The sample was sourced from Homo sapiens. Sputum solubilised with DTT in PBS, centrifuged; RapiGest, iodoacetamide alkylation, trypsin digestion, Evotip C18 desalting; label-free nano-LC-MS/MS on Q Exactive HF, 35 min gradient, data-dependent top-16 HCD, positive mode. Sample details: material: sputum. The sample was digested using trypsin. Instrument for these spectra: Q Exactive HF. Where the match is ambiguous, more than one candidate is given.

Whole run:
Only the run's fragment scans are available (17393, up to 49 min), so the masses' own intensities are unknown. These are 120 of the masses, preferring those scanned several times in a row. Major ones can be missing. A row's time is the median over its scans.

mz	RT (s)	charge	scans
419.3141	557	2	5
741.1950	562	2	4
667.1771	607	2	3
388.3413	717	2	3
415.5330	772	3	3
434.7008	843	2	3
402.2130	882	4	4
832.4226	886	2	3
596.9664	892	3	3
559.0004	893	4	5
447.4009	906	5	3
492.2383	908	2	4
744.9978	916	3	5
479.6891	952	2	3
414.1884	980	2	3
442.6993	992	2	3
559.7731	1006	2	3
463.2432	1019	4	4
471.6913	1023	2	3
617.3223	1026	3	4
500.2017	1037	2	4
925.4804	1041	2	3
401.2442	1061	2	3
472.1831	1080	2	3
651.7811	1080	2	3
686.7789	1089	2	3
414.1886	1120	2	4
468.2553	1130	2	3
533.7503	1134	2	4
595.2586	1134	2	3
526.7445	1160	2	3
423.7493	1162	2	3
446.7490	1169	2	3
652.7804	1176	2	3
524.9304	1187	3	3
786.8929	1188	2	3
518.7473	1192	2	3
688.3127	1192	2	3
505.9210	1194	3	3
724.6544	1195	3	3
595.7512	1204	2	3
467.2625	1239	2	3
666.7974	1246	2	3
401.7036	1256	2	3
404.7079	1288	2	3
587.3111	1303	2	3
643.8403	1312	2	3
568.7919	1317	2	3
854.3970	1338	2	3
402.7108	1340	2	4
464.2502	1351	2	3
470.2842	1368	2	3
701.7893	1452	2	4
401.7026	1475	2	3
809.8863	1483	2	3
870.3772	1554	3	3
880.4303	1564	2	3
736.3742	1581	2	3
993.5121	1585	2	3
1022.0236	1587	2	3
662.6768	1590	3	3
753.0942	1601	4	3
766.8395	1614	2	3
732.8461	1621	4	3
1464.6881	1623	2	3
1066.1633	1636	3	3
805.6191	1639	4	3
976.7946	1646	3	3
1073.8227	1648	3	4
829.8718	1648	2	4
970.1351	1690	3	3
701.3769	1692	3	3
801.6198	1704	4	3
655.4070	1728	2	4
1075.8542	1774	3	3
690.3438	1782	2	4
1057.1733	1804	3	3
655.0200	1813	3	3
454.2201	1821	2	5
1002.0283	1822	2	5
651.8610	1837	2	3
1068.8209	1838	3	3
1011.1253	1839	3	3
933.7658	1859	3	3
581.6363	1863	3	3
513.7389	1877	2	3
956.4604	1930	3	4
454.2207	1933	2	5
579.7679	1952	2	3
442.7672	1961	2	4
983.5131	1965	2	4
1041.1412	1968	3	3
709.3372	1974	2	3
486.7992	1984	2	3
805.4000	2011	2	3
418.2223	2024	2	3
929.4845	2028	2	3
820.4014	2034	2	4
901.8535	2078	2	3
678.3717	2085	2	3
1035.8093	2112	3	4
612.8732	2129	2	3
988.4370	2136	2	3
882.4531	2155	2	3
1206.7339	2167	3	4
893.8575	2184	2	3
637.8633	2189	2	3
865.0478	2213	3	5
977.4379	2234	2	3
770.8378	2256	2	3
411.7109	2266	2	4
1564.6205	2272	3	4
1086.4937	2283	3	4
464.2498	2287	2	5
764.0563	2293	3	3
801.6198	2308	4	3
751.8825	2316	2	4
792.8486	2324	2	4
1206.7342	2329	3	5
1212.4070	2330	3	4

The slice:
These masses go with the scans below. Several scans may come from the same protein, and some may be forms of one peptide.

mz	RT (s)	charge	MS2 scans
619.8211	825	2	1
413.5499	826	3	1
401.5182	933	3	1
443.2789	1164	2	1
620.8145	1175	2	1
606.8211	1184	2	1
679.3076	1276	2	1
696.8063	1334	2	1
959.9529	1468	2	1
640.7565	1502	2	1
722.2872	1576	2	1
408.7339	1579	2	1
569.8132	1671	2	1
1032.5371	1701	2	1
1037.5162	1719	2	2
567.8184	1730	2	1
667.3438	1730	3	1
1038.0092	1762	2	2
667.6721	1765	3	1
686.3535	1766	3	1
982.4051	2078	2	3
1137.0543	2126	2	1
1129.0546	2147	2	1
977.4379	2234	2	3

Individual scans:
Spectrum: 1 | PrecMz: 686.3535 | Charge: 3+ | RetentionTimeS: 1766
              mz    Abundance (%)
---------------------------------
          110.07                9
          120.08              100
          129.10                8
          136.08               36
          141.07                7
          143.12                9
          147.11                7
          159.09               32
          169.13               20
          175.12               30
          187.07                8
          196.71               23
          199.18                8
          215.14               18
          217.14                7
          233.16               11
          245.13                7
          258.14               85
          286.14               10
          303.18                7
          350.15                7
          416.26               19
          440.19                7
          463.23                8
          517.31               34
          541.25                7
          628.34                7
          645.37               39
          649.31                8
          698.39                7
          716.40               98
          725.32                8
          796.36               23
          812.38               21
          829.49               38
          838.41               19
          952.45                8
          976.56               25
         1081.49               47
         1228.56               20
Peaks accounted for: y1+ +R = 175.12, y2+ +Q = 303.18, y3+ +L = 416.26, y4+ +T = 517.31, y5+ +Q = 645.37, y6+ +A = 716.40, y7+ +L = 829.49, y8+ +F = 976.56, b2+ +(+57.02)-DL = 286.14, b6+ = 725.32, b7+ +L = 838.41, b8+ +N = 952.45, b9+ +E = 1081.49, b9++ = 541.25, b10+ +F = 1228.56, y5-NH3+ = 628.34, y6-H2O+ = 698.39, a2+ = 258.14, TL internal = 215.14, SSHQ internal = 440.19, imm H = 110.07, imm F = 120.08
Potential peptides: {"(+57.02)-DLSSHQLNEFLAQTLQR": "about even", "D(+57.02)LSSHQLNEFLAQTLQR": "less likely"}
Too few site-determining ions to place the modification firmly.
Source protein: Leukotriene A-4 hydrolase (LTA4H, P09960), if the peptide is right

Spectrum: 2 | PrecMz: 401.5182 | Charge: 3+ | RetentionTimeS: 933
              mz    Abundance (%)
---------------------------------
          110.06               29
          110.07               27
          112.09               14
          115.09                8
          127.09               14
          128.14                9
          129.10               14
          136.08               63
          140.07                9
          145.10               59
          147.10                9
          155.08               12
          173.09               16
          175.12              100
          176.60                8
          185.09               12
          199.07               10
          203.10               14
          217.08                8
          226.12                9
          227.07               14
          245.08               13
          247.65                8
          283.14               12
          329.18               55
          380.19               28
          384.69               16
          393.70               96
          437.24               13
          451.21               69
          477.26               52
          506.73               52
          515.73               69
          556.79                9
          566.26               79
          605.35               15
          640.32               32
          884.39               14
Peaks accounted for: y1+ +R = 175.12, y3++ +YR = 247.65, y4++ +Y = 329.18, y5++ +E = 393.70, y6++ +D = 451.21, y7++ +E = 515.73, y8++ +T = 566.26, b2+ +AT = 173.09, y3-NH3+ = 477.26, y4-NH3+ = 640.32, y5-H2O++ = 384.69, y6-NH3+ = 884.39, y7-H2O++ = 506.73, b2-H2O+ = 155.08, a2+ = 145.10, ED-CO internal = 217.08, ED-H2O internal = 227.07, ED internal = 245.08, imm R-NH3 = 112.09, imm Y = 136.08
Potential peptides: {"ATEDEYYRR": "almost certain"}
Source protein: Cystatin-S (CST4, P01036) (or a close relative)

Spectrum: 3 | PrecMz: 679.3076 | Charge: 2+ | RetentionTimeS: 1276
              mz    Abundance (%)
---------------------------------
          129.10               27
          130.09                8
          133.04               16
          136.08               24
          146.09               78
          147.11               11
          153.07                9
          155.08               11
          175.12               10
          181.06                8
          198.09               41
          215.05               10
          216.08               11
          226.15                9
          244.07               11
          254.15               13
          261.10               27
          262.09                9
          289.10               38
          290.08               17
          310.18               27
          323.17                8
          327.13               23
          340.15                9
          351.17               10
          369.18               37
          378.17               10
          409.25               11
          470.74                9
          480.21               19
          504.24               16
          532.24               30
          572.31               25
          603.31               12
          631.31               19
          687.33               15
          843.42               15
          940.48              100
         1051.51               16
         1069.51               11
Peaks accounted for: y1+ +K = 147.11, y2+ +Y = 310.18, y3+ +V = 409.25, y4+ +Y = 572.31, y5+ +D = 687.33, y7+ +GV = 843.42, y8+ +P = 940.48, y8++ = 470.74, y9+ +E = 1069.51, b2+ +(+57.02)-AC(+57.02) = 289.10, y1-H2O+ = 129.10, y1-NH3+ = 130.09, y9-H2O+ = 1051.51, a2+ = 261.10, PG internal = 155.08, PGV internal = 254.15, C(+57.02)E-CO internal = 262.09, C(+57.02)E internal = 290.08, PGVD internal = 369.18, VDY internal = 378.17, PGVDY internal = 532.24, PGVDYV internal = 631.31, imm C(cam) = 133.04, imm Y = 136.08
Potential peptides: {"(+57.02)-AC(+57.02)EPGVDYVYK": "highly likely"}
Source protein: Complement C3 (C3, P01024)

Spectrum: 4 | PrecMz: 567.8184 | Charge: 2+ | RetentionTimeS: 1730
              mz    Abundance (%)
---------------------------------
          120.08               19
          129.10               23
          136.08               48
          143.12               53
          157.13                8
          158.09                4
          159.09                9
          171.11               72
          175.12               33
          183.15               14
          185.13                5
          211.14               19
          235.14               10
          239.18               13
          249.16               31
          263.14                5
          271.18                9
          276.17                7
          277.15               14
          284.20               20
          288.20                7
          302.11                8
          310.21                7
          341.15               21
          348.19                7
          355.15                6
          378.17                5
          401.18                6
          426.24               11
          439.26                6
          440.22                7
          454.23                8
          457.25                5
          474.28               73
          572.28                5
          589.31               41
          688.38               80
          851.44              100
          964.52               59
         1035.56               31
Peaks accounted for: y1+ +R = 175.12, y2+ +I = 288.20, y3+ +W = 474.28, y4+ +D = 589.31, y5+ +V = 688.38, y6+ +Y = 851.44, y7+ +L = 964.52, y8+ +A = 1035.56, b2+ +VA = 171.11, b3+ +L = 284.20, y1-NH3+ = 158.09, y2-NH3+ = 271.18, y3-NH3+ = 457.25, y4-NH3+ = 572.28, a2+ = 143.12, AL-CO internal = 157.13, AL internal = 185.13, YV-CO internal = 235.14, LY-CO internal = 249.16, YV internal = 263.14, LY internal = 277.15, DW internal = 302.11, ALY internal = 348.19, YVD internal = 378.17, VDW internal = 401.18, imm Y = 136.08, imm W = 159.09
Potential peptides: {"VALYVDWIR": "almost certain"}
Source protein: Myeloblastin (PRTN3, P24158)

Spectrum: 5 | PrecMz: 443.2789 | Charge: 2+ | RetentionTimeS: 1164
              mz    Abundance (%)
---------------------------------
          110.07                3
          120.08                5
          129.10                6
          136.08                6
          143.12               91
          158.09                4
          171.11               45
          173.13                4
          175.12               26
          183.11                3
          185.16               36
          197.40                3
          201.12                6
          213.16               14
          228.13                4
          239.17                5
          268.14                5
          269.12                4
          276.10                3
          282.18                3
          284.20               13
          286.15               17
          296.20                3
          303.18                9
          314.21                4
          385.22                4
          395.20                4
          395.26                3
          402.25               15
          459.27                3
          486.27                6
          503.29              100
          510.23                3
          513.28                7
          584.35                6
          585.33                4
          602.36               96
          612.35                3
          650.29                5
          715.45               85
Peaks accounted for: y1+ +R = 175.12, y5+ = 602.36, y6+ +I = 715.45, b2+ +GI = 171.11, b3+ +I = 284.20, y1-NH3+ = 158.09, y5-H2O+ = 584.35, y5-NH3+ = 585.33, a2+ = 143.12, SL-CO internal = 173.13, SL-H2O internal = 183.11, SL internal = 201.12, IN internal = 228.13, SLL-H2O internal = 296.20, SLL internal = 314.21
Potential peptides: {"GIINSLLR": "less likely"}
Source protein: Probable E3 ubiquitin-protein ligase HECTD2 (HECTD2, Q5U5R9), if the peptide is right

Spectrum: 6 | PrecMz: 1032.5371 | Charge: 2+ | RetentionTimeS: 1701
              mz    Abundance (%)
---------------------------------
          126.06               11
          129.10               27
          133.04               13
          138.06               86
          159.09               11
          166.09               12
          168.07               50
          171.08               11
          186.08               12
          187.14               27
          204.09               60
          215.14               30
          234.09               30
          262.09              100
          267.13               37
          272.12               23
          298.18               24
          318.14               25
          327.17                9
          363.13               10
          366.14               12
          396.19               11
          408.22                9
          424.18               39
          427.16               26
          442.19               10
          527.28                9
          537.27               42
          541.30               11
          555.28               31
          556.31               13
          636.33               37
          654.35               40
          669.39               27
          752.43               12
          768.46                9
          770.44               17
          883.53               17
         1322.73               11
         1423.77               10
Peaks accounted for: y1+ +F = 166.09, y2+ +T = 267.13, y3+ +C(+57.02) = 427.16, b5+ = 442.19, b6+ +L = 555.28, b7+ +V = 654.35, b13+ = 1322.73, b14+ +T = 1423.77, b5-H2O+ = 424.18, b6-H2O+ = 537.27, b7-H2O+ = 636.33, a6+ = 527.28, PTQ internal = 327.17, TC(+57.02)T internal = 363.13, PTQTL internal = 541.30, imm C(cam) = 133.04
Potential peptides: {"ESGPALVKPTQTLTLTC(+57.02)TF": "highly likely"}
Source protein: Immunoglobulin heavy variable 2-70D (IGHV2-70D, A0A0C4DH43) (or a close relative)

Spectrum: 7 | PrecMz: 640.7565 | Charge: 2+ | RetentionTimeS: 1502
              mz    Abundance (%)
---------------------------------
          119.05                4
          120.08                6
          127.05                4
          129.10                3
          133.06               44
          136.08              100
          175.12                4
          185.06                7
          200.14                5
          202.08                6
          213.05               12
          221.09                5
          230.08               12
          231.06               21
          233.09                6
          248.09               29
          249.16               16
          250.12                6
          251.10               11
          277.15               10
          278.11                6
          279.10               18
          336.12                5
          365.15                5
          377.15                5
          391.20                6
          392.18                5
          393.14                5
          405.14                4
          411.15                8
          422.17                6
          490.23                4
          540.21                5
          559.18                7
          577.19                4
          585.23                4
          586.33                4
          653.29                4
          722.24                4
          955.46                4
Peaks accounted for: y1+ +N = 133.06, y2+ +D = 248.09, y3+ +Y = 411.15, b3+ +GDY = 336.12, b4+ +G = 393.14, y2-H2O+ = 230.08, y2-NH3+ = 231.06, b6-NH3+ = 577.19, a4+ = 365.15, SN internal = 202.08, YG internal = 221.09, YL-CO internal = 249.16, NY-CO internal = 250.12, DY-CO internal = 251.10, YL internal = 277.15, NY internal = 278.11, DY internal = 279.10, NYL internal = 391.20, LYD internal = 392.18, YGSN internal = 422.17, imm Y = 136.08
Potential peptides: {"GDYGSNYLYDN": "almost certain"}
Source protein: Histatin-1 (HTN1, P15515)

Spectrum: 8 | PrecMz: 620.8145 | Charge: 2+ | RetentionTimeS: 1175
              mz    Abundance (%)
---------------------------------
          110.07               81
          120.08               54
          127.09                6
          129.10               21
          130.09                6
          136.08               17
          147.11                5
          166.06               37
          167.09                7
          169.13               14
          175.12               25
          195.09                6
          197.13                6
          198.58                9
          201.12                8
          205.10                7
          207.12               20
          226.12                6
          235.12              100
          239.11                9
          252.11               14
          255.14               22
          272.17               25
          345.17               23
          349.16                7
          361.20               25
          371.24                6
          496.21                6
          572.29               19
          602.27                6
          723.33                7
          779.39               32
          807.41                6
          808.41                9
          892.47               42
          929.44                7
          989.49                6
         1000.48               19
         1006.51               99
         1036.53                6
Peaks accounted for: y1+ +R = 175.12, y2+ +P = 272.17, y3+ +V = 371.24, y6+ +C(+57.02)TF = 779.39, y7+ +I = 892.47, y8+ +N = 1006.51, y9++ +H = 572.29, b2+ +PH = 235.12, b3+ +N = 349.16, b6+ +IC(+57.02)T = 723.33, y2-NH3+ = 255.14, y8-NH3+ = 989.49, a2+ = 207.12, VP-CO internal = 169.13, VP internal = 197.13, HN internal = 252.11, imm H = 110.07, imm F = 120.08
Potential peptides: {"PHNIC(+57.02)TFVPR": "almost certain"}
Source protein: Myeloblastin (PRTN3, P24158)

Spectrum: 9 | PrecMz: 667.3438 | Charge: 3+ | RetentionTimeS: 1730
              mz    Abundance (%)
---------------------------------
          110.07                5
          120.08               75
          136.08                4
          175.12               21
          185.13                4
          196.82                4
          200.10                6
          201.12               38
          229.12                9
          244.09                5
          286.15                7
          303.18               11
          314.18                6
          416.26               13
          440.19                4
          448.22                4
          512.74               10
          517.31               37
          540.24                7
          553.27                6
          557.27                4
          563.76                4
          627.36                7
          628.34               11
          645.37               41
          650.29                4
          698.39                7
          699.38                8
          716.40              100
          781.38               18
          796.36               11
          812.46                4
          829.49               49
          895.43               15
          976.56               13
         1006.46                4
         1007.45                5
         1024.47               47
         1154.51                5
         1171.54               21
Peaks accounted for: y1+ +R = 175.12, y2+ +Q = 303.18, y3+ +L = 416.26, y4+ +T = 517.31, y5+ +Q = 645.37, y6+ +A = 716.40, y7+ +L = 829.49, y8+ +F = 976.56, b2+ +DL = 229.12, b5+ +SSH = 540.24, b7+ +QL = 781.38, b8+ +N = 895.43, b8++ = 448.22, b9+ +E = 1024.47, b9++ = 512.74, b10+ +F = 1171.54, y2-NH3+ = 286.15, y5-H2O+ = 627.36, y5-NH3+ = 628.34, y5-H2O++ = 314.18, y6-H2O+ = 698.39, y6-NH3+ = 699.38, y7-NH3+ = 812.46, b6-H2O+ = 650.29, b9-H2O+ = 1006.46, b9-NH3+ = 1007.45, b10-NH3+ = 1154.51, a2+ = 201.12, LA internal = 185.13, AQ internal = 200.10, NE internal = 244.09, SSHQ internal = 440.19, imm H = 110.07, imm F = 120.08
Potential peptides: {"DLSSHQLNEFLAQTLQR": "almost certain"}
Source protein: Leukotriene A-4 hydrolase (LTA4H, P09960)

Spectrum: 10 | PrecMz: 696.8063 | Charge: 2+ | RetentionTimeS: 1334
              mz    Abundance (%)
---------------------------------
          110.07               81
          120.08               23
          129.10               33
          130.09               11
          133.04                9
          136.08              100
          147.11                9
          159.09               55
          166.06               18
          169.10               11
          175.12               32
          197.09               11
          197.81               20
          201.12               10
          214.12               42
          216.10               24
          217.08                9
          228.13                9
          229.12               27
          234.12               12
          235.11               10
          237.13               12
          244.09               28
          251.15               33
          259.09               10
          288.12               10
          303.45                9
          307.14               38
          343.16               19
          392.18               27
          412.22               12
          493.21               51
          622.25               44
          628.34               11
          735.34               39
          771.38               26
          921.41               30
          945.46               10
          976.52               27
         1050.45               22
Peaks accounted for: y1+ +K = 147.11, y2+ +C(+57.02) = 307.14, y4+ +GE = 493.21, y5+ +E = 622.25, y6+ +L = 735.34, y7+ +W = 921.41, y8+ +E = 1050.45, b2+ +VN = 214.12, b3+ +E = 343.16, y1-H2O+ = 129.10, y1-NH3+ = 130.09, b2-NH3+ = 197.09, imm C(cam) = 133.04, imm W = 159.09
Potential peptides: {"VNEEWLEGEC(+57.02)K": "almost certain"}
Source protein: Neutrophil cytosol factor 2 (NCF2, P19878)

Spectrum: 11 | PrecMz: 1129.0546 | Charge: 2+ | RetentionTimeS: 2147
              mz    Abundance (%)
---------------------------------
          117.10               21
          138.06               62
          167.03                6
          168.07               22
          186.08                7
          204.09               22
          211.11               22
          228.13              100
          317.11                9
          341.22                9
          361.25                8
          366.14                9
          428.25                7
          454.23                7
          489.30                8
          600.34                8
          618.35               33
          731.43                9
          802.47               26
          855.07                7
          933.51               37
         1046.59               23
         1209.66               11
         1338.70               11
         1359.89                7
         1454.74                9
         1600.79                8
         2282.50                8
Peaks accounted for: y3+ +TIK = 361.25, y4+ +Q = 489.30, y5+ +E = 618.35, y6+ +I = 731.43, y7+ +A = 802.47, y8+ +M = 933.51, y9+ +I = 1046.59, y10+ +Y = 1209.66, y11+ +E = 1338.70, y13+ +FD = 1600.79, b2+ +VQ = 228.13, b3+ +L = 341.22, b4+ +S = 428.25, y5-H2O+ = 600.34, b2-NH3+ = 211.11, SND internal = 317.11
Potential peptides: {"VQLSNDFDEYIMAIEQTIK": "almost certain"}
Source protein: Complement C3 (C3, P01024)

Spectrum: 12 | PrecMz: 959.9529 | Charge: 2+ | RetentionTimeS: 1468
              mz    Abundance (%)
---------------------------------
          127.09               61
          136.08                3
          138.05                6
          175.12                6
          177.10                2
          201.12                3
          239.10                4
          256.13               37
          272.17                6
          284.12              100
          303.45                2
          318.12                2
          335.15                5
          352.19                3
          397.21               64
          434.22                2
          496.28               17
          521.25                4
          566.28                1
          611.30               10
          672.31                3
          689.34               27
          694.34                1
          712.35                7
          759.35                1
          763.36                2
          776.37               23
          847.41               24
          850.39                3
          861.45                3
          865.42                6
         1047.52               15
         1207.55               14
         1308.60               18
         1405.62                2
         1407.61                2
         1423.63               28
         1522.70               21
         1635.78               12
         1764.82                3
Peaks accounted for: y1+ +R = 175.12, y2+ +C(+57.02) = 335.15, y3+ +V = 434.22, y4+ +S = 521.25, y6+ +PA = 689.34, y7+ +S = 776.37, y8+ +A = 847.41, y10+ +SL = 1047.52, y11+ +C(+57.02) = 1207.55, y12+ +T = 1308.60, y13+ +D = 1423.63, y14+ +V = 1522.70, y15+ +I = 1635.78, y16+ +E = 1764.82, b2+ +(+57.02)-PE = 284.12, b3+ +I = 397.21, b4+ +V = 496.28, b5+ +D = 611.30, b6+ +T = 712.35, y2-NH3+ = 318.12, y6-NH3+ = 672.31, y7-NH3+ = 759.35, y13-H2O+ = 1405.62, b6-H2O+ = 694.34, a1+ = 127.09, a2+ = 256.13, SL internal = 201.12
Potential peptides: {"(+57.02)-PEIVDTC(+57.02)SLASPASVC(+57.02)R": "highly likely"}
Source protein: Leukotriene A-4 hydrolase (LTA4H, P09960)

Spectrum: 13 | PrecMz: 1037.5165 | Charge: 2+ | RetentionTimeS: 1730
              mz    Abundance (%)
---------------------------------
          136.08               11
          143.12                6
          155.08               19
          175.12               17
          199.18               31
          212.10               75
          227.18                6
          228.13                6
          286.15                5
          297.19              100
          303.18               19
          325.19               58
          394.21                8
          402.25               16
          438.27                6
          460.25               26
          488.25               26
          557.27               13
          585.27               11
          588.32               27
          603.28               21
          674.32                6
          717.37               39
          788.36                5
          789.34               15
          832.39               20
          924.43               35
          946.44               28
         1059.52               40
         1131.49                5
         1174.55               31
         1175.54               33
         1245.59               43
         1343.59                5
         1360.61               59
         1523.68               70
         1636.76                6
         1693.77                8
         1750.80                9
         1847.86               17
Peaks accounted for: y1+ +R = 175.12, y2+ +Q = 303.18, y3+ +V = 402.25, y4+ +W = 588.32, y5+ +E = 717.37, y6+ +D = 832.39, y7+ +N = 946.44, y8+ +L = 1059.52, y9+ +D = 1174.55, y10+ +A = 1245.59, y11+ +D = 1360.61, y12+ +Y = 1523.68, y13+ +I = 1636.76, y14+ +G = 1693.77, y15+ +G = 1750.80, y16+ +P = 1847.86, y16++ = 924.43, b2+ +II = 227.18, b5+ +PGG = 438.27, y2-NH3+ = 286.15, y11-NH3+ = 1343.59, a2+ = 199.18, PG internal = 155.08, PGG internal = 212.10, LN internal = 228.13, IPGG internal = 325.19, PGGIY internal = 488.25, PGGIYD internal = 603.28, imm Y = 136.08
Potential peptides: {"IIPGGIYDADLNDEWVQR": "almost certain"}
Source protein: Cystatin-S (CST4, P01036)

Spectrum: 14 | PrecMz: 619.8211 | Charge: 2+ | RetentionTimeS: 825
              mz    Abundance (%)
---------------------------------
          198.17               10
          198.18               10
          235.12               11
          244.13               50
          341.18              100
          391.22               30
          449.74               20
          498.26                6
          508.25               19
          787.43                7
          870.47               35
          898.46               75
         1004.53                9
Peaks accounted for: y2+ +PQ = 244.13, y3+ +P = 341.18, y9+ = 1004.53, b2+ +PH = 235.12, b3+ +R = 391.22, b8+ = 898.46, b8++ = 449.74, b9++ +P = 498.26, a8+ = 870.47, PPQGQ internal = 508.25
Potential peptides: {"PHRPPQGQPPQ": "more likely than not"}

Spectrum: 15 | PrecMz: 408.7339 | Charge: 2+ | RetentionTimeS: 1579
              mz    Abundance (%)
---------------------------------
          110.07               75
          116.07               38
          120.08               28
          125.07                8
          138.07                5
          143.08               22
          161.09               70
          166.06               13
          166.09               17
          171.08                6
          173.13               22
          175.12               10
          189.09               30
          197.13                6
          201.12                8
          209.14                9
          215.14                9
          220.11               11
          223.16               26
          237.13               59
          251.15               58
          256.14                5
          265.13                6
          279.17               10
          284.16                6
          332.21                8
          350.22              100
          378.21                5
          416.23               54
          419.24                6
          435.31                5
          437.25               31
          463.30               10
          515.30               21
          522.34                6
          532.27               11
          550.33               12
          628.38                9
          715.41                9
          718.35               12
Peaks accounted for: none
Potential peptides: no reliable match

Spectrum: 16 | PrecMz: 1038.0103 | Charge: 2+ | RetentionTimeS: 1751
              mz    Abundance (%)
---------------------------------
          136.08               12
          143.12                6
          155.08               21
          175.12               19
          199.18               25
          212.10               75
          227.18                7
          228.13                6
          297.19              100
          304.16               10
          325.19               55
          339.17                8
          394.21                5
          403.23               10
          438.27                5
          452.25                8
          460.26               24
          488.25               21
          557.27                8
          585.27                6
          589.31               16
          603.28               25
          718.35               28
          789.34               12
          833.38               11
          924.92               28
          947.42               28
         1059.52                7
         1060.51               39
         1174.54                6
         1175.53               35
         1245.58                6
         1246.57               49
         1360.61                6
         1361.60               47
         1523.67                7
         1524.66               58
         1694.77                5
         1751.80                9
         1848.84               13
Relative to scan 13, the neutral mass is about 0.99 Da heavier. The peaks in common include scan 13's b2+, b5+ and y1+. Shifted by that mass: that scan's y2+ to 304.16, y3+ to 403.23, y4+ to 589.31, y5+ to 718.35, y6+ to 833.38.
Peaks accounted for: y1+ +R = 175.12, y2+ +Q(+0.98) = 304.16, y3+ +V = 403.23, y4+ +W = 589.31, y5+ +E = 718.35, y6+ +D = 833.38, y7+ +N = 947.42, y8+ +L = 1060.51, y9+ +D = 1175.53, y10+ +A = 1246.57, y11+ +D = 1361.60, y12+ +Y = 1524.66, y14+ +GI = 1694.77, y15+ +G = 1751.80, y16+ +P = 1848.84, y16++ = 924.92, b2+ +II = 227.18, b5+ +PGG = 438.27, a2+ = 199.18, PG internal = 155.08, PGG internal = 212.10, LN internal = 228.13, IPGG internal = 325.19, PGGIY internal = 488.25, PGGIYD internal = 603.28, imm Y = 136.08
Potential peptides: {"IIPGGIYDADLNDEWVQ(+0.98)R": "almost certain"}
Source protein: Cystatin-S (CST4, P01036)

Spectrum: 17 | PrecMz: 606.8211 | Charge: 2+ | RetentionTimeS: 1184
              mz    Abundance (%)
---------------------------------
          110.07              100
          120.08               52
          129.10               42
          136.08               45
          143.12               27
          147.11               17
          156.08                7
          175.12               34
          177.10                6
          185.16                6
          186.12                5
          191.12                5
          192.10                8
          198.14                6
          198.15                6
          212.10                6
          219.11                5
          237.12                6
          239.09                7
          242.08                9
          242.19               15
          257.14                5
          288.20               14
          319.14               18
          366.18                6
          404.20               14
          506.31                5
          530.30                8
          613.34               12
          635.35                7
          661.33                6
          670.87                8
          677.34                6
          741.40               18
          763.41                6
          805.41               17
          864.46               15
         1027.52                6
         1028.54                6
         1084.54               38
Peaks accounted for: y1+ +R = 175.12, y4+ +LAF = 506.31, y5+ +Q(+0.98) = 635.35, y6+ +Q = 763.41, y7+ +T = 864.46, y8+ +Y = 1027.52, y9+ +G = 1084.54, b2+ +KG = 186.12, imm F = 120.08, imm Y = 136.08
Potential peptides: {"KGYTQQ(+0.98)LAFR": "highly likely", "KGYTQ(+0.98)QLAFR": "less likely"}
Too few site-determining ions to place the modification firmly.
Source protein: Complement C3 (C3, P01024)

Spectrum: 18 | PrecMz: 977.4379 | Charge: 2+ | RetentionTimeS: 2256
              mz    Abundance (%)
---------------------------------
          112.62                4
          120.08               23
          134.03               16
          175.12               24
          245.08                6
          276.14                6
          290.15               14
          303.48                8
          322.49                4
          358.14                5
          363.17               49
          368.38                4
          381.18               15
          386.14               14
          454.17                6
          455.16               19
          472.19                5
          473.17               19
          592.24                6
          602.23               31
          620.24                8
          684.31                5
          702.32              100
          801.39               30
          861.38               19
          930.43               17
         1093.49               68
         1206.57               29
Peaks accounted for: y1+ +R = 175.12, y2+ +D = 290.15, y5+ +PWE = 702.32, y6+ +V = 801.39, y7+ +E = 930.43, y8+ +Y = 1093.49, y9+ +I = 1206.57, b4+ = 472.19, b7+ +FEI = 861.38, y5-H2O+ = 684.31, b4-H2O+ = 454.17, b4-NH3+ = 455.16, b5-NH3+ = 602.23, ED internal = 245.08, imm F = 120.08
Potential peptides: {"(-17.03)-QLC(+57.02)SFEIYEVPWEDR": "almost certain"}
Source protein: Cystatin-S (CST4, P01036)

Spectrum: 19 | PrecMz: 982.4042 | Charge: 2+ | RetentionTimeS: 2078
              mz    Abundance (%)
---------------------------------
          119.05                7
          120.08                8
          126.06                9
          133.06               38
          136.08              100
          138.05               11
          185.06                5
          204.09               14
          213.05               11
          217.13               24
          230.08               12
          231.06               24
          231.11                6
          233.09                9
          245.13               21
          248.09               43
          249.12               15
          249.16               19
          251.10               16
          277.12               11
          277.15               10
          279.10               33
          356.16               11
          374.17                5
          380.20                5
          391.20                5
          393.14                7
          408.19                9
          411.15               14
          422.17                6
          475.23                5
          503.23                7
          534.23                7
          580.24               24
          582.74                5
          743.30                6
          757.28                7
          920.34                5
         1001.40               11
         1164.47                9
Relative to scan 7, this peptide measures about 683.30 Da heavier. The peaks in common include scan 7's y1+, y2+ and y3+.
Peaks accounted for: y1+ +N = 133.06, y2+ +D = 248.09, y3+ +Y = 411.15, b2+ +EF = 277.12, b3+ +P = 374.17, y2-H2O+ = 230.08, y2-NH3+ = 231.06, y3-H2O+ = 393.14, b3-H2O+ = 356.16, b4-H2O+ = 503.23, b8-H2O+ = 1001.40, a2+ = 249.12, FP-CO internal = 217.13, FP internal = 245.13, YL-CO internal = 249.16, DY-CO internal = 251.10, YL internal = 277.15, DY internal = 279.10, NYL internal = 391.20, PFY internal = 408.19, YGSN internal = 422.17, PFYGD internal = 580.24, PFYGDY internal = 743.30, imm F = 120.08, imm Y = 136.08
Potential peptides: {"EFPFYGDYGSNYLYDN": "highly likely"}
Source protein: Histatin-1 (HTN1, P15515)

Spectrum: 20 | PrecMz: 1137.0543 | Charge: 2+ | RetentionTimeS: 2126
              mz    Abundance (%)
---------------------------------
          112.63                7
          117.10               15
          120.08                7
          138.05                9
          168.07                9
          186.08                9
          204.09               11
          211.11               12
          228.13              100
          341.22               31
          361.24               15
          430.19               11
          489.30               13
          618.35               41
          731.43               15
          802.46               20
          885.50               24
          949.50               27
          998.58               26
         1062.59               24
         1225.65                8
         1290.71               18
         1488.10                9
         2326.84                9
Relative to scan 11, the neutral mass is about 16.00 Da heavier. Shared peaks include scan 11's b2+, b3+, y3+, y4+, y5+, y6+ and y7+. Moved by the same mass: that scan's y8+ to 949.50, y9+ to 1062.59, y10+ to 1225.65.
Peaks accounted for: y3+ +TIK = 361.24, y4+ +Q = 489.30, y5+ +E = 618.35, y6+ +I = 731.43, y7+ +A = 802.46, y8+ +M(+15.99) = 949.50, y9+ +I = 1062.59, y10+ +Y = 1225.65, b2+ +VQ = 228.13, b3+ +L = 341.22, y8-CH4SO+ = 885.50, y9-CH4SO+ = 998.58, b2-NH3+ = 211.11, LSND internal = 430.19, imm F = 120.08
Potential peptides: {"VQLSNDFDEYIM(+15.99)AIEQTIK": "almost certain"}
Source protein: Complement C3 (C3, P01024)

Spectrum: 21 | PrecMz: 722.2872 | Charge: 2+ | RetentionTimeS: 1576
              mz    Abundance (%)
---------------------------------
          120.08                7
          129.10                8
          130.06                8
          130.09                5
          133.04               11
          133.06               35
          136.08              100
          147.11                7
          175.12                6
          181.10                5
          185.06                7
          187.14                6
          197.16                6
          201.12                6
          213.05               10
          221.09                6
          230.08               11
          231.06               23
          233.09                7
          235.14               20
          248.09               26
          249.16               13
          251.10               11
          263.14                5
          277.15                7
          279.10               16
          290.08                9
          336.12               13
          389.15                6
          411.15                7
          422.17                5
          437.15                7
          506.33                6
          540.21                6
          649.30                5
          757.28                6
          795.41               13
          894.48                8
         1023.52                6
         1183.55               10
Relative to scan 7, the neutral mass is about 163.06 Da heavier. The peaks in common include that scan's y1+, y2+ and y3+.
Peaks accounted for: y1+ +N = 133.06, y2+ +D = 248.09, y3+ +Y = 411.15, b2+ +YG = 221.09, b3+ +D = 336.12, b7+ = 757.28, y2-H2O+ = 230.08, y2-NH3+ = 231.06, YL-CO internal = 249.16, DY-CO internal = 251.10, YL internal = 277.15, DY internal = 279.10, YGSN internal = 422.17, imm Y = 136.08
Potential peptides: {"YGDYGSNYLYDN": "almost certain"}
Source protein: Histatin-1 (HTN1, P15515)

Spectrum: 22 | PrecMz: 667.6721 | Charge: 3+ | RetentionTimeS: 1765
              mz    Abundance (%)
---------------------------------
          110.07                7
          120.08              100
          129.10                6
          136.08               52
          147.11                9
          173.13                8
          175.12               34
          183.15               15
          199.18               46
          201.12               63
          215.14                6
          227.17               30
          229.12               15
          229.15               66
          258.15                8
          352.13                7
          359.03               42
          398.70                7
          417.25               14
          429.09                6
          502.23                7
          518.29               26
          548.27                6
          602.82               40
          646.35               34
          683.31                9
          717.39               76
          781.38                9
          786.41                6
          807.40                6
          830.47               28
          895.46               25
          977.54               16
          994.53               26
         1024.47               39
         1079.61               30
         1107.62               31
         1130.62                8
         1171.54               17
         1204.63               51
Compared with scan 9, the neutral mass is about 0.98 Da heavier. Recurring here: that scan's b2+, b7+, b9+, b10+ and y1+. Shifted by that mass: scan 9's y3+ to 417.25, y4+ to 518.29, y5+ to 646.35, y6+ to 717.39, y7+ to 830.47.
Peaks accounted for: y1+ +R = 175.12, y3+ +LQ(+0.98) = 417.25, y4+ +T = 518.29, y5+ +Q = 646.35, y6+ +A = 717.39, y7+ +L = 830.47, y8+ +F = 977.54, b2+ +DL = 229.12, b7+ = 781.38, b9+ +NE = 1024.47, b10+ +F = 1171.54, a2+ = 201.12, TL internal = 215.14, imm H = 110.07, imm F = 120.08
Potential peptides: {"DLSSHQLNEFLAQTLQ(+0.98)R": "almost certain"}
Source protein: Leukotriene A-4 hydrolase (LTA4H, P09960)

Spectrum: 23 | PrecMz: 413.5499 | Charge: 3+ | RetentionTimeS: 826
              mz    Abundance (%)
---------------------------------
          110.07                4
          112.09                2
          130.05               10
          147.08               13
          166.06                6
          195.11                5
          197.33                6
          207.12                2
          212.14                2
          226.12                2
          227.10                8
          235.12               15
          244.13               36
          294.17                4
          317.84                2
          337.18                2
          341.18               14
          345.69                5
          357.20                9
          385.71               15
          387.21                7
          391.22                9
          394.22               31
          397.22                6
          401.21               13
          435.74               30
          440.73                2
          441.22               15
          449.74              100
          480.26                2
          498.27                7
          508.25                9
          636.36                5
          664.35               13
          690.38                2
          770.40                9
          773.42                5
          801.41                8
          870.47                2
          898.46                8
Peaks accounted for: y1+ +Q = 147.08, y2+ +P = 244.13, y3+ +P = 341.18, b2+ +PH = 235.12, b3+ +R = 391.22, b6++ +PPQ = 357.20, b7+ +G = 770.40, b7++ = 385.71, b8+ +Q = 898.46, b8++ = 449.74, b9++ +P = 498.27, y1-NH3+ = 130.05, y2-H2O+ = 226.12, y2-NH3+ = 227.10, b8-H2O++ = 440.73, b8-NH3++ = 441.22, a2+ = 207.12, a8+ = 870.47, PP internal = 195.11, HR internal = 294.17, PPQGQ internal = 508.25, imm H = 110.07, imm R-NH3 = 112.09
Potential peptides: {"PHRPPQGQPPQ": "highly likely"}

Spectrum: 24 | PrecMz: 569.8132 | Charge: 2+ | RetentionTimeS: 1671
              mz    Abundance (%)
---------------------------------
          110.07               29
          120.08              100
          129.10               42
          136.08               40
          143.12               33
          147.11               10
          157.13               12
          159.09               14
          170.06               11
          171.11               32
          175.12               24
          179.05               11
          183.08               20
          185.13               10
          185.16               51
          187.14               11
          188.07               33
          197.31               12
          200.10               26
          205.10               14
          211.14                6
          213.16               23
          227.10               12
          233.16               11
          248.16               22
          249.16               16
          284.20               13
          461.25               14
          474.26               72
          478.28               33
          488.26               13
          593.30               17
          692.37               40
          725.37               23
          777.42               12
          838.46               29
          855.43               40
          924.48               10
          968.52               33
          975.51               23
Compared with scan 4, this peptide measures about 3.99 Da heavier. Recurring here: that scan's b2+, b3+ and y1+. Moved by the same mass: that scan's y3+ to 478.28, y4+ to 593.30, y5+ to 692.37, y6+ to 855.43, y7+ to 968.52.
Peaks accounted for: y1+ +R = 175.12, y3+ +W(+3.99)I = 478.28, y4+ +D = 593.30, y5+ +V = 692.37, y6+ +Y = 855.43, y7+ +L = 968.52, b2+ +VA = 171.11, b3+ +L = 284.20, y3-NH3+ = 461.25, a2+ = 143.12, imm Y = 136.08, imm W = 159.09
Potential peptides: {"VALYVDW(+3.99)IR": "highly likely"}
Source protein: Myeloblastin (PRTN3, P24158)

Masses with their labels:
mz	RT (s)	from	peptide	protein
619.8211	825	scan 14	PHRPPQGQPPQ (uncertain)	-
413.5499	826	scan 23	PHRPPQGQPPQ	-
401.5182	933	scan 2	ATEDEYYRR	CST4 (or a close relative)
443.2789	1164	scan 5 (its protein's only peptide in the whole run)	GIINSLLR (only a guess)	HECTD2, if the peptide is right (rests on one peptide)
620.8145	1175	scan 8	PHNIC(+57.02)TFVPR	PRTN3
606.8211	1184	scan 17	KGYTQQ(+0.98)LAFR (site uncertain)	C3
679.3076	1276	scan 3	(+57.02)-AC(+57.02)EPGVDYVYK	C3
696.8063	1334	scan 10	VNEEWLEGEC(+57.02)K	NCF2
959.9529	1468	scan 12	(+57.02)-PEIVDTC(+57.02)SLASPASVC(+57.02)R	LTA4H
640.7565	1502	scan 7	GDYGSNYLYDN	HTN1
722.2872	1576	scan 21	YGDYGSNYLYDN	HTN1
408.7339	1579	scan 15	no label	-
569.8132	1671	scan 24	VALYVDW(+3.99)IR	PRTN3
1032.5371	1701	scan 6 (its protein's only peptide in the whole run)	ESGPALVKPTQTLTLTC(+57.02)TF	IGHV2-70D (or a close relative) (rests on one peptide)
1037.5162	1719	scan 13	IIPGGIYDADLNDEWVQR	CST4
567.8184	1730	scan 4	VALYVDWIR	PRTN3
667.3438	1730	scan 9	DLSSHQLNEFLAQTLQR	LTA4H
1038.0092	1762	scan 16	IIPGGIYDADLNDEWVQ(+0.98)R	CST4
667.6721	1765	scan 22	DLSSHQLNEFLAQTLQ(+0.98)R	LTA4H
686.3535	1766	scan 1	(+57.02)-DLSSHQLNEFLAQTLQR (only a guess)	LTA4H, if the peptide is right
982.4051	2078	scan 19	EFPFYGDYGSNYLYDN	HTN1
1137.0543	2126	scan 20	VQLSNDFDEYIM(+15.99)AIEQTIK	C3
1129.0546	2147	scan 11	VQLSNDFDEYIMAIEQTIK	C3
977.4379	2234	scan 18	(-17.03)-QLC(+57.02)SFEIYEVPWEDR	CST4

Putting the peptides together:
- Scans 2, 13, 16 and 18: 3 peptides of Cystatin-S (CST4, P01036). These scans cover residues 29-46, 58-66 and 116-130 of its 141 residues. 1 of the peptides could also come from a close relative.
- Scans 3, 11, 17 and 20: 3 peptides of Complement C3 (C3, P01024). These scans cover residues 1051-1060, 1536-1546 and 1552-1570 of its 1663 residues.
- Scans 4, 8 and 24: 2 peptides of Myeloblastin (PRTN3, P24158). These scans cover residues 184-193 and 236-244 of its 256 residues.
- Scans 7, 19 and 21: 3 peptides of Histatin-1 (HTN1, P15515). These scans cover residues 42-57 of its 57 residues.
- Scans 9, 12 and 22: 2 peptides of Leukotriene A-4 hydrolase (LTA4H, P09960). These scans cover residues 2-18 and 494-510 of its 611 residues. Scan 1 may belong here too.